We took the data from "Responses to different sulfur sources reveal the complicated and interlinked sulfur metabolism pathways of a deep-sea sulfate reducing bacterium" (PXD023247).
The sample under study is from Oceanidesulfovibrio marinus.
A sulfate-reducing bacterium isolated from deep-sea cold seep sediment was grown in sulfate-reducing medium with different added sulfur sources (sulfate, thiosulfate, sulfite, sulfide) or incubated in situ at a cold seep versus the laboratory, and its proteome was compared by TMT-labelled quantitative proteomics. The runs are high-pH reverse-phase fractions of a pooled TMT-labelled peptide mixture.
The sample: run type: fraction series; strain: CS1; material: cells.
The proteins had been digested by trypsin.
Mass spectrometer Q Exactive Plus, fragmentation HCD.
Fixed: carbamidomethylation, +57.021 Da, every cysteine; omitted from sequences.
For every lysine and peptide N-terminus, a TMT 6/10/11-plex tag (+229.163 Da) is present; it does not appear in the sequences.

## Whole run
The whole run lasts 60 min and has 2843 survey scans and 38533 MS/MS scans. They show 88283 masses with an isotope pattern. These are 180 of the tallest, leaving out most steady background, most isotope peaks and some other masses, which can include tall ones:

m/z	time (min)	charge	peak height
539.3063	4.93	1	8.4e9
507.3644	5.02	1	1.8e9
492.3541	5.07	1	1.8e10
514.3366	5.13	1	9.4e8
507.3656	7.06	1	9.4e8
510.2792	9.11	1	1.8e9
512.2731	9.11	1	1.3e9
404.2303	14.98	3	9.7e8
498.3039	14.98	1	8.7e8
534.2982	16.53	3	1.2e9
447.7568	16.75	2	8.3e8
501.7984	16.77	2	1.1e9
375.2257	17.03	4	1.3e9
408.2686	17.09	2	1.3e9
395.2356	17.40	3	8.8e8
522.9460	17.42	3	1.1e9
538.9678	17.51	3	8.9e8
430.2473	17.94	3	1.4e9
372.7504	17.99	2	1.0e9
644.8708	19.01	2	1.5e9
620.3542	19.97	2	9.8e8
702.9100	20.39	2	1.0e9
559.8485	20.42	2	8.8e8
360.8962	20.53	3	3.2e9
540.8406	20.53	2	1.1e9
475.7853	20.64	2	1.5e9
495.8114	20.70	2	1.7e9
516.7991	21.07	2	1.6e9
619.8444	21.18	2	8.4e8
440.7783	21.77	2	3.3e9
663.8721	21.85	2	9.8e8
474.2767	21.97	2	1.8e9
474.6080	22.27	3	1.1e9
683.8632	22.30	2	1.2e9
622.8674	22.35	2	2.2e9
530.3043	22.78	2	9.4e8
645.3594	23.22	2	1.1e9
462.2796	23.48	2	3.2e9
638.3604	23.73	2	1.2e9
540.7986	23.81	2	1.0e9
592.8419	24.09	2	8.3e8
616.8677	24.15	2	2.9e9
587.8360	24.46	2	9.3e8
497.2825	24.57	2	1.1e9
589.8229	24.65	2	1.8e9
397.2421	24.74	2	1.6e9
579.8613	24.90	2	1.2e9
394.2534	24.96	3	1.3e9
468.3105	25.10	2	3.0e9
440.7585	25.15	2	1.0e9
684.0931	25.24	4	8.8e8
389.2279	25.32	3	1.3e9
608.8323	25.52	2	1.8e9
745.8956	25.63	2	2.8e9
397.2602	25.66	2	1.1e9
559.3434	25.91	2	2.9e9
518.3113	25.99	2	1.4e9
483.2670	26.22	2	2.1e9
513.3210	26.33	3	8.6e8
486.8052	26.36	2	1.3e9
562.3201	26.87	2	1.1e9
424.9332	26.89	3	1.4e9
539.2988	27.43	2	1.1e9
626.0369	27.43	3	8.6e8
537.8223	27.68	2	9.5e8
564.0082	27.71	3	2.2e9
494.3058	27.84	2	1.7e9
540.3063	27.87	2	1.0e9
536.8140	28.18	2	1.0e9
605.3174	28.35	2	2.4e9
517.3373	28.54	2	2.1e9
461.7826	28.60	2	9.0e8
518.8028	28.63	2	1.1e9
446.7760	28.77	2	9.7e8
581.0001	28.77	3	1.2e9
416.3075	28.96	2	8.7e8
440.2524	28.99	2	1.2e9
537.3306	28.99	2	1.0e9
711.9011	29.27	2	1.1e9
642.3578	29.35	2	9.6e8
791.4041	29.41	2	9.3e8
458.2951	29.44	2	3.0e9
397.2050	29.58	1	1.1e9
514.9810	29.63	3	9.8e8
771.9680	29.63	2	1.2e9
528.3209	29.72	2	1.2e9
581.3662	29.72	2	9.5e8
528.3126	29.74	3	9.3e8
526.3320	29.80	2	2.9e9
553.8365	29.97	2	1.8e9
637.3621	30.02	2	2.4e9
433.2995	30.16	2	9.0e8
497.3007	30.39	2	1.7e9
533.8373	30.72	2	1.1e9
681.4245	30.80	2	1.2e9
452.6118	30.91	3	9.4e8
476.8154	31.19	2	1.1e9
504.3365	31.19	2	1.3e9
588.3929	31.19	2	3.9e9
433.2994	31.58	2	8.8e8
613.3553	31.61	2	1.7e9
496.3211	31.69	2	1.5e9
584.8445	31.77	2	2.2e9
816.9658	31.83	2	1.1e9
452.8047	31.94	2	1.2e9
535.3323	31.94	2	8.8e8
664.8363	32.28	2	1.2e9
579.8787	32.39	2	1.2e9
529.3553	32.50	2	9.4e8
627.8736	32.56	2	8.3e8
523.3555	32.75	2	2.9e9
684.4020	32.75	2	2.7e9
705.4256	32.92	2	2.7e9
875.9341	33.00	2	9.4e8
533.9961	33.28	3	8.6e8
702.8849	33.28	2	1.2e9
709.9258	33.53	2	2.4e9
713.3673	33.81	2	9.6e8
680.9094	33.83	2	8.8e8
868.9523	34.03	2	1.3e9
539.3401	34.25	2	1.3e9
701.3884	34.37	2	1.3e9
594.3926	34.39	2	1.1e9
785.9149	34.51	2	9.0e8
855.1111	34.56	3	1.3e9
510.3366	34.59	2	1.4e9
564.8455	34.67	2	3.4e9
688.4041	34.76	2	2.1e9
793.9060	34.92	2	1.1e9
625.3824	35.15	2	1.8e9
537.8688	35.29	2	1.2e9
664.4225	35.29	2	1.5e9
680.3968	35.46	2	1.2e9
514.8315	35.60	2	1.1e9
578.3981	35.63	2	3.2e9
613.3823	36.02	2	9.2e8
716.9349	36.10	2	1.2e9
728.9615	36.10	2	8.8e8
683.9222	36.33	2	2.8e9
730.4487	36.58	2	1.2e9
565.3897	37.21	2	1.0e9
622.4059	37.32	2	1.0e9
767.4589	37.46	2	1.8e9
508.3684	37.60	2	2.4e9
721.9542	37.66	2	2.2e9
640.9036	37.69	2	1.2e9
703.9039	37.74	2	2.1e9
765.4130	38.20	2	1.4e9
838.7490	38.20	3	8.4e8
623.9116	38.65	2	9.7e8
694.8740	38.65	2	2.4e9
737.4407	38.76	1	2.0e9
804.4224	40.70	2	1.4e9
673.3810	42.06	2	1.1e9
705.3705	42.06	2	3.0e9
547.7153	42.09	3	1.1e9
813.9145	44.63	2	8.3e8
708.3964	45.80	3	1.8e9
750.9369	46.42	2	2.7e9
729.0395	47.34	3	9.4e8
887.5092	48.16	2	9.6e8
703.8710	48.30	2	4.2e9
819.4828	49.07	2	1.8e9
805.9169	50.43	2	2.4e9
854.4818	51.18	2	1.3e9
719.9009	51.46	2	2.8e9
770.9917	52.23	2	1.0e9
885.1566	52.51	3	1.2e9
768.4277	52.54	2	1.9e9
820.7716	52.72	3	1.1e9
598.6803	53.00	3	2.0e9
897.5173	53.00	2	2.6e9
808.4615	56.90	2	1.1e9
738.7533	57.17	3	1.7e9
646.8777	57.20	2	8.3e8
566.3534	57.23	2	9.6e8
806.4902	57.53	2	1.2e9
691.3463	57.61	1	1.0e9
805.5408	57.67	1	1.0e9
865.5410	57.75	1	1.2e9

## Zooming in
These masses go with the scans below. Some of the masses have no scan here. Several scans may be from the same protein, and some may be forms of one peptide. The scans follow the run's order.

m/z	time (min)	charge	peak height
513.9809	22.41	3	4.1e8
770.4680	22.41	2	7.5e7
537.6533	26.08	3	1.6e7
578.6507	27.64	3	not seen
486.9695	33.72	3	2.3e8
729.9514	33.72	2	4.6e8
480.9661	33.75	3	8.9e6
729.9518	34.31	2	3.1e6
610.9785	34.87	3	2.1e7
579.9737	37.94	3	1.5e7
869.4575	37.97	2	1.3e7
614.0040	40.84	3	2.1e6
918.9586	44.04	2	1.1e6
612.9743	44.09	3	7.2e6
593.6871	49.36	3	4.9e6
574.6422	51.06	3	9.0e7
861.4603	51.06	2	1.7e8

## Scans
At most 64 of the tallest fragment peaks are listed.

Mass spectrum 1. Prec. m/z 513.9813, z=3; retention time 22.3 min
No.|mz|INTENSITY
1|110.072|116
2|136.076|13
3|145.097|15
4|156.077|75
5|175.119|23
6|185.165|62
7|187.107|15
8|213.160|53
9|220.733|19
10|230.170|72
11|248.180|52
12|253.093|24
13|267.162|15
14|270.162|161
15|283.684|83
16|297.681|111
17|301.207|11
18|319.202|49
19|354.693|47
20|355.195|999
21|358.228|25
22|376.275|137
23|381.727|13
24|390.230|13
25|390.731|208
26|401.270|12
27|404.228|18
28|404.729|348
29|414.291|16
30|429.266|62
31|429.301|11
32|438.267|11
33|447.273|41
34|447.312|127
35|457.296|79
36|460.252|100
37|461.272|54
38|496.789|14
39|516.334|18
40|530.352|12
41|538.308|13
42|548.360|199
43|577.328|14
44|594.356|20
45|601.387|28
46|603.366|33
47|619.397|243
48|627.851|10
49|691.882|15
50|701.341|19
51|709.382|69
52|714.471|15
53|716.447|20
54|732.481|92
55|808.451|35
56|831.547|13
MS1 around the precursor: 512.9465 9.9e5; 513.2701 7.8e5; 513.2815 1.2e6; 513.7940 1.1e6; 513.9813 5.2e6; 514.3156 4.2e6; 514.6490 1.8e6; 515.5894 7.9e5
Assignments: y1 376.275, y2 447.312, y3 548.360, y4 619.397, y5 732.481, y6 831.547, b1 358.228, b2 457.296, b3 594.356, b3^2 297.681, b4 709.382, b4^2 355.195, b5 808.451, b5^2 404.729, b6^2 461.272, b7^2 496.789, y3-H2O 530.352, y4-H2O 601.387, y5-H2O 714.471, b3-NH3 577.328, b8-H2O^2 538.308, a2 429.301, int(VI-CO) 185.165, int(VI) 213.160, int(HD) 253.093, imm H 110.072, cleaved tag 230.170
Suggested sequence: QVHDVIATAK
Confidence: confident

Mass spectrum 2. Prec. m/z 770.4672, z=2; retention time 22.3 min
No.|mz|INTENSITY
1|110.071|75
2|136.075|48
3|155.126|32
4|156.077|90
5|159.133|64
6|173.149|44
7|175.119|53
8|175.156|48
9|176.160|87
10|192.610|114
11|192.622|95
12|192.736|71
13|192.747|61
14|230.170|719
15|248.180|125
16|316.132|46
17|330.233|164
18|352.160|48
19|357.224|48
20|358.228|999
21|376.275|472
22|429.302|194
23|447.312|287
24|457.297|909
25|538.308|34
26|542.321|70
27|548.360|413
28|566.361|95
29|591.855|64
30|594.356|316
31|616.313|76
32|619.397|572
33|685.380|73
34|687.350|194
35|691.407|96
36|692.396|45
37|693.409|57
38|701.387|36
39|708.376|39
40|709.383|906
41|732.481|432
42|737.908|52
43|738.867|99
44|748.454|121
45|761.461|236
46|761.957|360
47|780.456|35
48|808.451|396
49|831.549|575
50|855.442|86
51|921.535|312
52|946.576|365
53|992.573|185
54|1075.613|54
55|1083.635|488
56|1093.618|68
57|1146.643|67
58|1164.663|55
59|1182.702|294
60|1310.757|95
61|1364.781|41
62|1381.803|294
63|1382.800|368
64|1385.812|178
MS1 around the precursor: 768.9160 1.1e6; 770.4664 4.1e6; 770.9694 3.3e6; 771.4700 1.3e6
The same neutral mass as scan 1, at another charge and at about the same time. Recurring here: scan 1's b4, b5, y1, y2, y3, y4, y5 and y6.
Assignments: y1 376.275, y2 447.312, y3 548.360, y4 619.397, y5 732.481, y6 831.549, y7 946.576, y8 1083.635, y8^2 542.321, y9 1182.702, y9^2 591.855, b1 358.228, b2 457.297, b3 594.356, b4 709.383, b5 808.451, b6 921.535, b7 992.573, b8 1093.618, b9 1164.663, b8-H2O 1075.613, b8-H2O^2 538.308, b9-H2O 1146.643, a1 330.233, a2 429.302, a3 566.361, a5 780.456, precursor-H2O^2 761.461, precursor-NH3^2 761.957, int(VHD) 352.160, imm H 110.071, cleaved tag 230.170
Suggested sequence: QVHDVIATAK
Confidence: confident

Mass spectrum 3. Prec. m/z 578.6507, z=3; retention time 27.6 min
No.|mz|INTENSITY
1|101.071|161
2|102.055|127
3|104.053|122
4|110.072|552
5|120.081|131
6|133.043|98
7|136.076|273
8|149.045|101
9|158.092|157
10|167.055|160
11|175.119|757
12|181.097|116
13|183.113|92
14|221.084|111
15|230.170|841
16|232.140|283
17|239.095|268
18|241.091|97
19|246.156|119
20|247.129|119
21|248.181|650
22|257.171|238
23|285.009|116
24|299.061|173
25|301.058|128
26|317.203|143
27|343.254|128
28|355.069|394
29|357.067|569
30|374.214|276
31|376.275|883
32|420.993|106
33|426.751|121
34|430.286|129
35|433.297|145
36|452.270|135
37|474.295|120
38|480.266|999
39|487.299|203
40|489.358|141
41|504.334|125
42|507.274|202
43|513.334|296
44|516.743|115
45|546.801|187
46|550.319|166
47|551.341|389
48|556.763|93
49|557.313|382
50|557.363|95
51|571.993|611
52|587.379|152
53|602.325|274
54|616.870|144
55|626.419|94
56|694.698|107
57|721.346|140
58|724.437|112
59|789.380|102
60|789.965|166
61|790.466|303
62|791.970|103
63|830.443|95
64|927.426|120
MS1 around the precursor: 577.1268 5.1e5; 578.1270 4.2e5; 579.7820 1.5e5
Assignments: y1 376.275, y2 513.334, y2^2 257.171, y3 626.419, b1 317.203, b2 430.286, b6 830.443, precursor-CH4SO^3 557.313, imm E 102.055, imm M 104.053, imm H 110.072, cleaved tag 230.170
Suggested sequence: SIPESSMM[+15.9949]LHK
Confidence: possible
Other possibilities: SIPESSM[+15.9949]MLHK - unlikely
Positional isomers that this scan does not fully resolve.

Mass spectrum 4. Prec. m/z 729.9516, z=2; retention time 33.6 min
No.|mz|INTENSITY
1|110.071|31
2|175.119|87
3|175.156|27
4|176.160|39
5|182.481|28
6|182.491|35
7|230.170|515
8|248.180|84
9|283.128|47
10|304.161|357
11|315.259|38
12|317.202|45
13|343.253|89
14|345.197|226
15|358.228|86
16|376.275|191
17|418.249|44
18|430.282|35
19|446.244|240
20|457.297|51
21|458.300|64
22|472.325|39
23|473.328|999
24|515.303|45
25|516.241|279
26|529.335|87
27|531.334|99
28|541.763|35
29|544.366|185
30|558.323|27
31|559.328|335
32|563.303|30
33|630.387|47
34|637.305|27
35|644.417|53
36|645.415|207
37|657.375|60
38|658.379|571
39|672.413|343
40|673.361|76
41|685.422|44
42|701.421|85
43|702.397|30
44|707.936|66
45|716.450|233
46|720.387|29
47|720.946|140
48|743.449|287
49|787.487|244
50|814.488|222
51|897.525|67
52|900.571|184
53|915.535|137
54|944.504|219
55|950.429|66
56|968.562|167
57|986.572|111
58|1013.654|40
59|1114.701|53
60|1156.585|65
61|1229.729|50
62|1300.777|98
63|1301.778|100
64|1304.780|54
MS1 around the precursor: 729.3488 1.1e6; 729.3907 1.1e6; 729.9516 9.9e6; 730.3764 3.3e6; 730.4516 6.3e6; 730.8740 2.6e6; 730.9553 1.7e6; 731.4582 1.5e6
Assignments: y1 376.275, y2 473.328, y3 544.366, y4 645.415, y5 716.450, y6 787.487, y7 900.571, y8 1013.654, y9 1114.701, b1 345.197, b2 446.244, b3 559.328, b4 672.413, b5 743.449, b6 814.488, b7 915.535, b8 986.572, b7-H2O 897.525, b8-H2O 968.562, a1 317.202, a2 418.249, a3 531.334, a4 644.417, precursor-H2O^2 720.946, cleaved tag 230.170
Suggested sequence: DTILAATAPK
Confidence: confident
Likely interfering peptide: LWGVSGDPDER, 2+, precursor 730.37. Ions: y1 175.119, y2 304.161, y4 516.241, b2 529.335, b4 685.422, b7 944.504, b9 1156.585

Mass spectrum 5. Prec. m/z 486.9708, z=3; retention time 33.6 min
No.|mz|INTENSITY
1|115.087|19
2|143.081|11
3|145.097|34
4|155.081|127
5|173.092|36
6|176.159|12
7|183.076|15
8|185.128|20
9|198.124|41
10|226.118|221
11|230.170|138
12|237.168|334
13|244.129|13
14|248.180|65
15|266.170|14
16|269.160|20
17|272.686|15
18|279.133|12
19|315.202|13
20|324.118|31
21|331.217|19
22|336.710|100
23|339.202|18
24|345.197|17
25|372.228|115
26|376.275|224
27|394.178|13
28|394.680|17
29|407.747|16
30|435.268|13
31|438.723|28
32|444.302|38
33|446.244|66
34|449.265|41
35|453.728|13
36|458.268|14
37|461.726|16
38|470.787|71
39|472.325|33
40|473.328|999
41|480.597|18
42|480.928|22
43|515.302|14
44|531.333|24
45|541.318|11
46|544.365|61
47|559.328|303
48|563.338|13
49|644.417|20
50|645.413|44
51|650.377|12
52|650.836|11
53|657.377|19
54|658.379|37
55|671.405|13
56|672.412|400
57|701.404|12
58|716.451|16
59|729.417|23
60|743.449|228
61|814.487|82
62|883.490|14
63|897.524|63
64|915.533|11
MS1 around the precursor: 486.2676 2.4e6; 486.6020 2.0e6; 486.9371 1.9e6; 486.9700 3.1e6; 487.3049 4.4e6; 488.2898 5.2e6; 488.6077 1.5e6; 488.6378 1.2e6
Same neutral mass as scan 4, at another charge and at about the same time. The peaks in common include scan 4's b5, b6, b7, y1, y2, y3, y4 and y5.
Assignments: y1 376.275, y2 473.328, y2^2 237.168, y3 544.365, y3^2 272.686, y4 645.413, y5 716.451, b1 345.197, b2 446.244, b3 559.328, b4 672.412, b5 743.449, b6 814.487, b7 915.533, b3-H2O 541.318, b7-H2O 897.524, a3 531.333, a4 644.417, int(AA-CO) 115.087, int(AA) 143.081, int(AT-CO) 145.097, int(AT-H2O) 155.081, int(AT) 173.092, int(LA) 185.128, int(AAT-H2O) 226.118, int(AAT) 244.129, cleaved tag 230.170
Suggested sequence: DTILAATAPK
Confidence: confident

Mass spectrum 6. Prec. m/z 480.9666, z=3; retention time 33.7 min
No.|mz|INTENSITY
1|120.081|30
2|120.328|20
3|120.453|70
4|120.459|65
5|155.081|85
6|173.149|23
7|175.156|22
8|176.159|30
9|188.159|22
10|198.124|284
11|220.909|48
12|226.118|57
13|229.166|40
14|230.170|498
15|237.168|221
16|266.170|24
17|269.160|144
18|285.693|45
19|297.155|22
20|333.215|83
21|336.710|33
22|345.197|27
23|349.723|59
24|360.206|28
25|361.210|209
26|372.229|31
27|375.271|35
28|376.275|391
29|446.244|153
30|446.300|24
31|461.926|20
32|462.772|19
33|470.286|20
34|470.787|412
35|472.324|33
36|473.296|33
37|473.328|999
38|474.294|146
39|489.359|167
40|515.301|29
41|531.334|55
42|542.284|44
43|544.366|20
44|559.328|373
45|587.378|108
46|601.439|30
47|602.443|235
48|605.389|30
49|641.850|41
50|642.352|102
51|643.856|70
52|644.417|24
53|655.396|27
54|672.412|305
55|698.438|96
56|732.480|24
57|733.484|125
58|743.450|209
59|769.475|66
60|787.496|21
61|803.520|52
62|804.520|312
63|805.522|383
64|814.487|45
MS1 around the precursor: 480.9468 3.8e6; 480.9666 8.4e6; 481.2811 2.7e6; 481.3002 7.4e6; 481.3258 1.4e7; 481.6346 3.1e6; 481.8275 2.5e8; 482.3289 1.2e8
Against scan 4, the neutral mass is about 18.01 Da lighter. Shared peaks include scan 4's b2, b3, b4, b5, b6, y1, y2 and y3. Shifted by that mass: scan 4's y5 to 698.438, y6 to 769.475.
Assignments: y1 376.275, y2 473.328, y2^2 237.168, y3 544.366, y5 698.438, y5^2 349.723, y6 769.475, b1 345.197, b2 446.244, b3 559.328, b4 672.412, b5 743.450, b6 814.487, a3 531.334, a4 644.417, int(AT[-18.0106]) 155.081, int(AAT[-18.0106]) 226.118, int(AAT[-18.0106]A) 297.155, cleaved tag 230.170
Suggested sequence: DTILAAT[-18.0106]APK
Confidence: probable

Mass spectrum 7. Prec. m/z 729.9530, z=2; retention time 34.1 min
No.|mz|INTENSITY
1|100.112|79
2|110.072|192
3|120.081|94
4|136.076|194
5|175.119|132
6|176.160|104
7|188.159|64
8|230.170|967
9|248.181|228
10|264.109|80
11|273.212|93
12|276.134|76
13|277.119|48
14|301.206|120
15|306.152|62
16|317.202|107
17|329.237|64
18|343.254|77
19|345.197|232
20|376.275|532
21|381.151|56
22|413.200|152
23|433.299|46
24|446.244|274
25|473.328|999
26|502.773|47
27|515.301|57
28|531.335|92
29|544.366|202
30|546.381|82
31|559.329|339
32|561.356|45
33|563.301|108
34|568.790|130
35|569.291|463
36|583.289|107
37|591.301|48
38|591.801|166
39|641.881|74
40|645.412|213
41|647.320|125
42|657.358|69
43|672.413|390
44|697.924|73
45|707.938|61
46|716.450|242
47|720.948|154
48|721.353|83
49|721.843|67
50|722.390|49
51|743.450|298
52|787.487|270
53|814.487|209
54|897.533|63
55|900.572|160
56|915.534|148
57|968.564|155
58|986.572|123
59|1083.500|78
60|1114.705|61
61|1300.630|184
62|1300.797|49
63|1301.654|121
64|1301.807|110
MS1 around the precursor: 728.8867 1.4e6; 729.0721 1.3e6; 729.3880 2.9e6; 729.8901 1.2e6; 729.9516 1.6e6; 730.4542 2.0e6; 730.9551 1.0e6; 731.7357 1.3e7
The same neutral mass as scan 5, at another charge. Recurring here: scan 5's b5, b6, b7, y1, y2, y3, y4 and y5.
Assignments: y1 376.275, y2 473.328, y3 544.366, y4 645.412, y5 716.450, y6 787.487, y7 900.572, y9 1114.705, b1 345.197, b2 446.244, b3 559.329, b4 672.413, b5 743.450, b6 814.487, b7 915.534, b8 986.572, b8-H2O 968.564, a1 317.202, a3 531.335, precursor-H2O^2 720.948, cleaved tag 230.170
Suggested sequence: DTILAATAPK
Confidence: confident

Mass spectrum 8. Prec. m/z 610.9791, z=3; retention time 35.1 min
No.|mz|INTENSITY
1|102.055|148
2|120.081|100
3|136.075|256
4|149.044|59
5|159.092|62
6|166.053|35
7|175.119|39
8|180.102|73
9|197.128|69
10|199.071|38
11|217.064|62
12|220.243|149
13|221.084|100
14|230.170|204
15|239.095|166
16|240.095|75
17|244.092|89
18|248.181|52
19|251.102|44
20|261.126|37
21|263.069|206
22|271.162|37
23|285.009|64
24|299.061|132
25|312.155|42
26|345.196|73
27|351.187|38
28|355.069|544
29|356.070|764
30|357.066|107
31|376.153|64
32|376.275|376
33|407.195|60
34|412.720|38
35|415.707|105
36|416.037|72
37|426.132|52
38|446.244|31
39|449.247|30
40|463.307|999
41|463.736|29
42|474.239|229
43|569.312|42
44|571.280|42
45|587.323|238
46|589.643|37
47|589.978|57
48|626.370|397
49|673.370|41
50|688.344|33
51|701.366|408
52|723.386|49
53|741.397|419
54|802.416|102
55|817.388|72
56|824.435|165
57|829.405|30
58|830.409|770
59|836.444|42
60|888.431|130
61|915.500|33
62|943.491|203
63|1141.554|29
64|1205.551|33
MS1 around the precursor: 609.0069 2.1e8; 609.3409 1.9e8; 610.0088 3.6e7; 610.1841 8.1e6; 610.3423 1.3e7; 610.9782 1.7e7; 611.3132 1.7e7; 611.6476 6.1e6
Assignments: y1 376.275, y2 463.307, y3 626.370, y4 741.397, y5 888.431, b1 345.196, b2 474.239, b3 587.323, b4 701.366, b5 830.409, b6 943.491, b8 1205.551, y4-H2O 723.386, y5-CH4SO 824.435, b3-H2O 569.312, b8-CH4SO 1141.554, a2 446.244, a4 673.370, a5 802.416, a6 915.500, precursor-CH4SO^3 589.643, int(NE) 244.092, int(YS) 251.102, int(LM[+15.9949]) 261.126, int(M[+15.9949]D) 263.069, int(LM[+15.9949]D) 376.153, int(M[+15.9949]DY) 426.132, imm E 102.055, imm Y 136.075, cleaved tag 230.170, precursor-CH4SO^3 isotope 589.978
Suggested sequence: DELNELM[+15.9949]DYSK
Confidence: confident

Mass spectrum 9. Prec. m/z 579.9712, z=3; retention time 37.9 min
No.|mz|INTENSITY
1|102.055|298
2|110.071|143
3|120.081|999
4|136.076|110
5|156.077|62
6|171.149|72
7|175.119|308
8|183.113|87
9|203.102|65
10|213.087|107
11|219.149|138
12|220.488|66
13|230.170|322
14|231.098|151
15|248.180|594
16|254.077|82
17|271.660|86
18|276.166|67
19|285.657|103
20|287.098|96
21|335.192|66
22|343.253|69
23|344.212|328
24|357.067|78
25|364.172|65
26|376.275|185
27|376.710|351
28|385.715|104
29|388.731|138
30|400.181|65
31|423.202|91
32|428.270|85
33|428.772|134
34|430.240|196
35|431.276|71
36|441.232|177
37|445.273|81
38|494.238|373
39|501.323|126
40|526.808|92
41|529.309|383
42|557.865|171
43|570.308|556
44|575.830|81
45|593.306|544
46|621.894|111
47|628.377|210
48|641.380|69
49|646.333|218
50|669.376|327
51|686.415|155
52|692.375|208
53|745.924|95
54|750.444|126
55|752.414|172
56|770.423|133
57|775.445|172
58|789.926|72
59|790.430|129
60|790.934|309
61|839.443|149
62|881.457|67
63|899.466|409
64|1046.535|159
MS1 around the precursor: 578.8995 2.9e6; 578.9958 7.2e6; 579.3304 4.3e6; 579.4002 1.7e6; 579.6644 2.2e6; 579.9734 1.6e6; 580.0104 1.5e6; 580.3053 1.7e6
Assignments: y1 175.119, y2 276.166, y3 423.202, y4 494.238, y5 593.306, y6 692.375, y7 839.443, b1 344.212, b3 570.308, b4 669.376, b5 770.423, b6 899.466, b7 1046.535, y4-CH4SO 430.240, y5-CH4SO 529.309, y6-CH4SO 628.377, y7-CH4SO 775.445, b5-H2O 752.414, b6-H2O 881.457, a4 641.380, int(TE-CO) 203.102, int(TE-H2O) 213.087, int(TE) 231.098, imm E 102.055, imm F 120.081, cleaved tag 230.170
Suggested sequence: NPEVTEFVVAM[+15.9949]TR
Confidence: confident

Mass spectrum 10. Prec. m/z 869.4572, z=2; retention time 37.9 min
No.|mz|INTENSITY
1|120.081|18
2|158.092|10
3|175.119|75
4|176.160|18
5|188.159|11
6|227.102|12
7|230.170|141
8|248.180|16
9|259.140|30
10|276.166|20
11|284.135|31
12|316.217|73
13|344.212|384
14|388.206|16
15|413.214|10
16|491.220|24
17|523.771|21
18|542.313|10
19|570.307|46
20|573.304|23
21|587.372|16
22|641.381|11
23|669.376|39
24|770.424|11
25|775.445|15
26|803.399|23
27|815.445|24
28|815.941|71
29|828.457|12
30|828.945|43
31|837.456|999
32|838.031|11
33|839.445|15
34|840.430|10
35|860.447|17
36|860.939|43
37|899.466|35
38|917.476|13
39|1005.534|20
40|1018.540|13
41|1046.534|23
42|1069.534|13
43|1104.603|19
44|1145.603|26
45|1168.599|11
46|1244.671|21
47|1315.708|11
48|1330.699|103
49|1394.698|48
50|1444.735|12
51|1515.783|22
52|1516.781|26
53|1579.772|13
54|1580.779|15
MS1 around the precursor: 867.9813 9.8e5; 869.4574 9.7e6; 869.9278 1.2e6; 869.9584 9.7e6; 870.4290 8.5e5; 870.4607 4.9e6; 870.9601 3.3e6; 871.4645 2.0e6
The same neutral mass as scan 9, in a different charge state and at about the same time. Shared peaks include scan 9's b3, b4, b5, b6, b7, y1, y2 and y7.
Assignments: y1 175.119, y2 276.166, y7 839.445, y9 1069.534, y10 1168.599, y12 1394.698, b1 344.212, b3 570.307, b4 669.376, b5 770.424, b6 899.466, b7 1046.534, b8 1145.603, b9 1244.671, b10 1315.708, y1-NH3 158.092, y2-NH3 259.140, y7-CH4SO 775.445, y9-CH4SO 1005.534, y10-CH4SO 1104.603, y12-CH4SO 1330.699, b11-H2O 1444.735, a1 316.217, a3 542.313, a4 641.381, a7 1018.540, precursor-CH4SO^2 837.456, precursor-H2O^2 860.447, precursor-NH3^2 860.939, imm F 120.081, cleaved tag 230.170
Suggested sequence: NPEVTEFVVAM[+15.9949]TR
Confidence: confident

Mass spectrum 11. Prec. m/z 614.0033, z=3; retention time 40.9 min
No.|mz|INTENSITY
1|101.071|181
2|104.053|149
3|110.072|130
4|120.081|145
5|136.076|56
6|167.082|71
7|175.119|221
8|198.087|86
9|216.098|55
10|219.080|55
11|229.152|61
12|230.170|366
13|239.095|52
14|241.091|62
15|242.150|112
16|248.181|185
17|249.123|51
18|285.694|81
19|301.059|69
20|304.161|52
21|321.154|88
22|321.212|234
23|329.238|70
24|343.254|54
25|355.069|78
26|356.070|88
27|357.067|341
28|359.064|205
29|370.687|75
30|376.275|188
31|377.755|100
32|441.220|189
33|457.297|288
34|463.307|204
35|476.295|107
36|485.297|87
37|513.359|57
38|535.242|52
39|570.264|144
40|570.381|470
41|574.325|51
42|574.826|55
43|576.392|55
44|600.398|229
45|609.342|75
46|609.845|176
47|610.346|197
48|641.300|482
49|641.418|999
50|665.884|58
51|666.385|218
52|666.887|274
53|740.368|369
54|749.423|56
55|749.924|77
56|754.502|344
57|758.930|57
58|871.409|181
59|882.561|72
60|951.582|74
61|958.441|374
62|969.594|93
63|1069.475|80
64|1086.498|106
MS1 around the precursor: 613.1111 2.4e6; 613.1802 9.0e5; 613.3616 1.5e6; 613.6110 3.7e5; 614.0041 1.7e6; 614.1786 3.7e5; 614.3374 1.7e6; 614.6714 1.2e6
Assignments: y1 175.119, y2 304.161, y3 441.220, y4 570.264, y5 641.300, y5^2 321.154, y6 740.368, y6^2 370.687, y7 871.409, y8 958.441, y9 1086.498, b1 329.238, b2 457.297, b3 570.381, b4 641.418, b5 754.502, b6 882.561, b7 969.594, y9-NH3 1069.475, y9-NH3^2 535.242, b7-H2O 951.582, int(QS-H2O) 198.087, int(QS) 216.098, int(SM) 219.080, int(QL) 242.150, imm Q 101.071, imm M 104.053, imm H 110.072, cleaved tag 230.170
Suggested sequence: VQLALQSMVAEHER
Confidence: confident

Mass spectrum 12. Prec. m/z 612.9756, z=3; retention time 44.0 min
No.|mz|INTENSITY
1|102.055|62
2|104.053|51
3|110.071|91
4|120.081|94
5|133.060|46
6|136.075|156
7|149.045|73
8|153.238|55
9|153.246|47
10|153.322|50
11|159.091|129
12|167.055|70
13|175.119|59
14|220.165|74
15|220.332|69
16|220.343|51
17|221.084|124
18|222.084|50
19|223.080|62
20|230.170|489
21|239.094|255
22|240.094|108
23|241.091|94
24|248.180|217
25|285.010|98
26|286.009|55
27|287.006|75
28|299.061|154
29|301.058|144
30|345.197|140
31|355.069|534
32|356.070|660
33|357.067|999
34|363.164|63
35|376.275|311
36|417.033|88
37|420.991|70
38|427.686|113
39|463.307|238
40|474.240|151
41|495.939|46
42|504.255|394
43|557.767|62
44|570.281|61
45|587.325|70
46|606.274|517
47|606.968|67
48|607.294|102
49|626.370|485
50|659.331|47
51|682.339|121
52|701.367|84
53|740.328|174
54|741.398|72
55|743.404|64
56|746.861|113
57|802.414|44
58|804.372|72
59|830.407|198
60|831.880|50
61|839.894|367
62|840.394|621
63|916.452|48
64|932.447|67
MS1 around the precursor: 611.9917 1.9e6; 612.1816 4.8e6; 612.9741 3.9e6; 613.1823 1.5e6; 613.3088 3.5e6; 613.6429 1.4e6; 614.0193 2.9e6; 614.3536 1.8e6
Relative to scan 8, this peptide measures about 5.99 Da heavier. Shared peaks include that scan's b1, b2, b3, b4, b5, y1, y2 and y3.
Assignments: y1 376.275, y2 463.307, y3 626.370, y6^2 504.255, y9^2 682.339, y10^2 746.861, b1 345.197, b2 474.240, b3 587.325, b4 701.367, b5 830.407, a5 802.414, precursor-H2O^3 606.968, precursor-NH3^3 607.294, imm E 102.055, imm M 104.053, imm Y 136.075, cleaved tag 230.170
Suggested sequence: DELNELMDYSK with a sodium ion in place of a proton (+21.982 Da) (unlocalised)
Confidence: probable

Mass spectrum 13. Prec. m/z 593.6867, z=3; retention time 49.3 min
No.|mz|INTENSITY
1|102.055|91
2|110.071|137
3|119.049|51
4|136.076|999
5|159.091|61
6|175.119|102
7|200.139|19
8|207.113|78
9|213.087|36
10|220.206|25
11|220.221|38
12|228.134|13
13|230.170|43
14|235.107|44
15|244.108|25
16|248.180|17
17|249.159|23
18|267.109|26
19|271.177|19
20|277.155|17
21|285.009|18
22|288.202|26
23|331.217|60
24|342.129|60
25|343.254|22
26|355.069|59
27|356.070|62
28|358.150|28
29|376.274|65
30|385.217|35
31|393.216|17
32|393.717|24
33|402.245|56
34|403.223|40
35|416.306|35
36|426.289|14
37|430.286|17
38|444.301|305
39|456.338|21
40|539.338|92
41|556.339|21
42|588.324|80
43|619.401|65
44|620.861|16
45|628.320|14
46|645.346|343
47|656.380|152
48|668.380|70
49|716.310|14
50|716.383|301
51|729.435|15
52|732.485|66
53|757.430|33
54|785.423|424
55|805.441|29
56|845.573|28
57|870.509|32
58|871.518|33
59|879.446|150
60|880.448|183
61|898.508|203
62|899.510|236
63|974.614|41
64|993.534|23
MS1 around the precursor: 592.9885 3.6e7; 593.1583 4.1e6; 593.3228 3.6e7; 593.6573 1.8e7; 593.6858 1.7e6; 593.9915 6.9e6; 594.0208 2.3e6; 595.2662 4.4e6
Assignments: y1 376.274, y2 539.338, y3 668.380, y4 805.441, y4^2 403.223, b1 343.254, b2 456.338, b3 619.401, b4 732.485, b5 845.573, b6 974.614, b7^2 556.339, b8^2 620.861, imm E 102.055, imm H 110.071, imm Y 136.076, cleaved tag 230.170
Suggested sequence: LIYIIEHEYK
Confidence: confident

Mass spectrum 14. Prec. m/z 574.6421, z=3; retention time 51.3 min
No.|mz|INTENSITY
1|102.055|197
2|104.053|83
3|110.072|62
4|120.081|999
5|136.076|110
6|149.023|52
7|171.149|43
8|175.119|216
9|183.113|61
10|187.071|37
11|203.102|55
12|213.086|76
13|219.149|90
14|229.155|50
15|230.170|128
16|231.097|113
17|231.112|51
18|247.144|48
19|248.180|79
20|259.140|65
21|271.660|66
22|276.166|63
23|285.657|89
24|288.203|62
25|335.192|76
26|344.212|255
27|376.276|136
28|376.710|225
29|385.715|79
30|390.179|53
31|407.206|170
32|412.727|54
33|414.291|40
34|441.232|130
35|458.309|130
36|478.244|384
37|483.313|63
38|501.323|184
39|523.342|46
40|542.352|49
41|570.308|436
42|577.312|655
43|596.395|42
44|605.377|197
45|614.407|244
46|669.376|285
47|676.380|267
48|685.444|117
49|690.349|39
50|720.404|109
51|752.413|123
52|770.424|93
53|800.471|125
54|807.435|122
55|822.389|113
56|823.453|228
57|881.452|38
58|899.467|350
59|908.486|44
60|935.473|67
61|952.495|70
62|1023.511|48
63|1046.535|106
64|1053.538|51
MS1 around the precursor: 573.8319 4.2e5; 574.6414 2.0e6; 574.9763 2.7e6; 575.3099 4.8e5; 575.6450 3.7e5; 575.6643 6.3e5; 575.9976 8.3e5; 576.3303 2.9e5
Relative to scan 9, the neutral mass is about 15.99 Da lighter. Shared peaks include that scan's b1, b3, b4, b5, b6, b7, y1 and y2. Moved by the same mass: scan 9's y3 to 407.206, y4 to 478.244, y5 to 577.312, y6 to 676.380, y7 to 823.453.
Assignments: y1 175.119, y2 276.166, y3 407.206, y4 478.244, y5 577.312, y6 676.380, y7 823.453, y8 952.495, y9 1053.538, b1 344.212, b3 570.308, b4 669.376, b5 770.424, b6 899.467, b7 1046.535, y2-NH3 259.140, y3-NH3 390.179, y4-NH3^2 231.112, y8-NH3 935.473, b5-H2O 752.413, b6-H2O 881.452, int(TE-CO) 203.102, int(TE-H2O) 213.086, int(FV-CO) 219.149, int(TE) 231.097, int(FV) 247.144, imm E 102.055, imm M 104.053, imm F 120.081, cleaved tag 230.170
Suggested sequence: NPEVTEFVVAMTR
Confidence: confident

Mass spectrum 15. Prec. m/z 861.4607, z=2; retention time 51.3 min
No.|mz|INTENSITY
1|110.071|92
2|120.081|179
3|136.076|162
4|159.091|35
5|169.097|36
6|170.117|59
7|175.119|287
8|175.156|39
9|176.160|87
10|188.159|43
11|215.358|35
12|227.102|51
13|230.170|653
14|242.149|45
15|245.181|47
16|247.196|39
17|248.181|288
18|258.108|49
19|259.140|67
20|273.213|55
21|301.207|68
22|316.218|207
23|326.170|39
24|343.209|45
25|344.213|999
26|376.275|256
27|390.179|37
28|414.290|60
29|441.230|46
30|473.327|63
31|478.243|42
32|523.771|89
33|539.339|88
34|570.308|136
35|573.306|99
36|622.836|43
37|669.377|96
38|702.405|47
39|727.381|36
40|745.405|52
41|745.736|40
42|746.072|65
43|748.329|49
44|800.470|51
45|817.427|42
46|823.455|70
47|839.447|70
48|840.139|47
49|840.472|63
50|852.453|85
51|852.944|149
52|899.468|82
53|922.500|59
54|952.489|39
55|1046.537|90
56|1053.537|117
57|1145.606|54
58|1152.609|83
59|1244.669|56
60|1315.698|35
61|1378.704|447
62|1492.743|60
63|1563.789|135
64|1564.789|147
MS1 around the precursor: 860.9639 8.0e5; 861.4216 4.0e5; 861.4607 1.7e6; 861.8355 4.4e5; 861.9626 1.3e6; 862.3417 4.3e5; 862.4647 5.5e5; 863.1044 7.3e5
Same neutral mass as scan 14, in a different charge state and at about the same time. Recurring here: scan 14's b4, b6, b7, y1, y4, y7, y8 and y9.
Assignments: y1 175.119, y4 478.243, y7 823.455, y8 952.489, y9 1053.537, y10 1152.609, y12 1378.704, b1 344.213, b3 570.308, b4 669.377, b6 899.468, b7 1046.537, b8 1145.606, b9 1244.669, b10 1315.698, y2-NH3 259.140, y3-NH3 390.179, a1 316.218, precursor-H2O^2 852.453, precursor-NH3^2 852.944, int(PE) 227.102, int(PEV) 326.170, imm F 120.081, cleaved tag 230.170
Suggested sequence: NPEVTEFVVAMTR
Confidence: confident

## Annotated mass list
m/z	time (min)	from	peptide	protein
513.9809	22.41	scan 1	QVHDVIATAK	Adenylosuccinate lyase (A0A6P1ZM09)
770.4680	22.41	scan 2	QVHDVIATAK	Adenylosuccinate lyase (A0A6P1ZM09)
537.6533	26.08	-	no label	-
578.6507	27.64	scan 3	SIPESSMM[+15.9949]LHK (site uncertain)	Adenylosuccinate lyase (A0A6P1ZM09)
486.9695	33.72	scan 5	DTILAATAPK	Adenylosuccinate lyase (A0A6P1ZM09)
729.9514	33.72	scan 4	DTILAATAPK	Adenylosuccinate lyase (A0A6P1ZM09)
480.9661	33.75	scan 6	DTILAAT[-18.0106]APK	Adenylosuccinate lyase (A0A6P1ZM09)
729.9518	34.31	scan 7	DTILAATAPK	Adenylosuccinate lyase (A0A6P1ZM09)
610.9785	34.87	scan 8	DELNELM[+15.9949]DYSK	Adenylosuccinate lyase (A0A6P1ZM09)
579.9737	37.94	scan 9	NPEVTEFVVAM[+15.9949]TR	Adenylosuccinate lyase (A0A6P1ZM09)
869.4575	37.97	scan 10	NPEVTEFVVAM[+15.9949]TR	Adenylosuccinate lyase (A0A6P1ZM09)
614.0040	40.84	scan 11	VQLALQSMVAEHER	Adenylosuccinate lyase (A0A6P1ZM09)
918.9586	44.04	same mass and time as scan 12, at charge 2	DELNELMDYSK and a sodium ion in place of a proton (+21.982 Da), position not fixed by the fragments	Adenylosuccinate lyase (A0A6P1ZM09)
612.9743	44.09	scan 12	DELNELMDYSK plus a sodium ion in place of a proton (+21.982 Da), site not determined	Adenylosuccinate lyase (A0A6P1ZM09)
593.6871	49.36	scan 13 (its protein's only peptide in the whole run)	LIYIIEHEYK	Type II secretion system F family protein (A0A6P1ZG46) (rests on one peptide)
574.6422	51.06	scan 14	NPEVTEFVVAMTR	Adenylosuccinate lyase (A0A6P1ZM09)
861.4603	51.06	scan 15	NPEVTEFVVAMTR	Adenylosuccinate lyase (A0A6P1ZM09)

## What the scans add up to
- Scans 1, 2, 3, 4, 5, 6, 7, 8, 9, 10, 11, 12, 14 and 15: 6 peptides of Adenylosuccinate lyase (DQK91_02565, A0A6P1ZM09). These scans cover residues 285-297, 303-316, 327-337, 391-400, 421-431 and 439-448 of its 460 residues.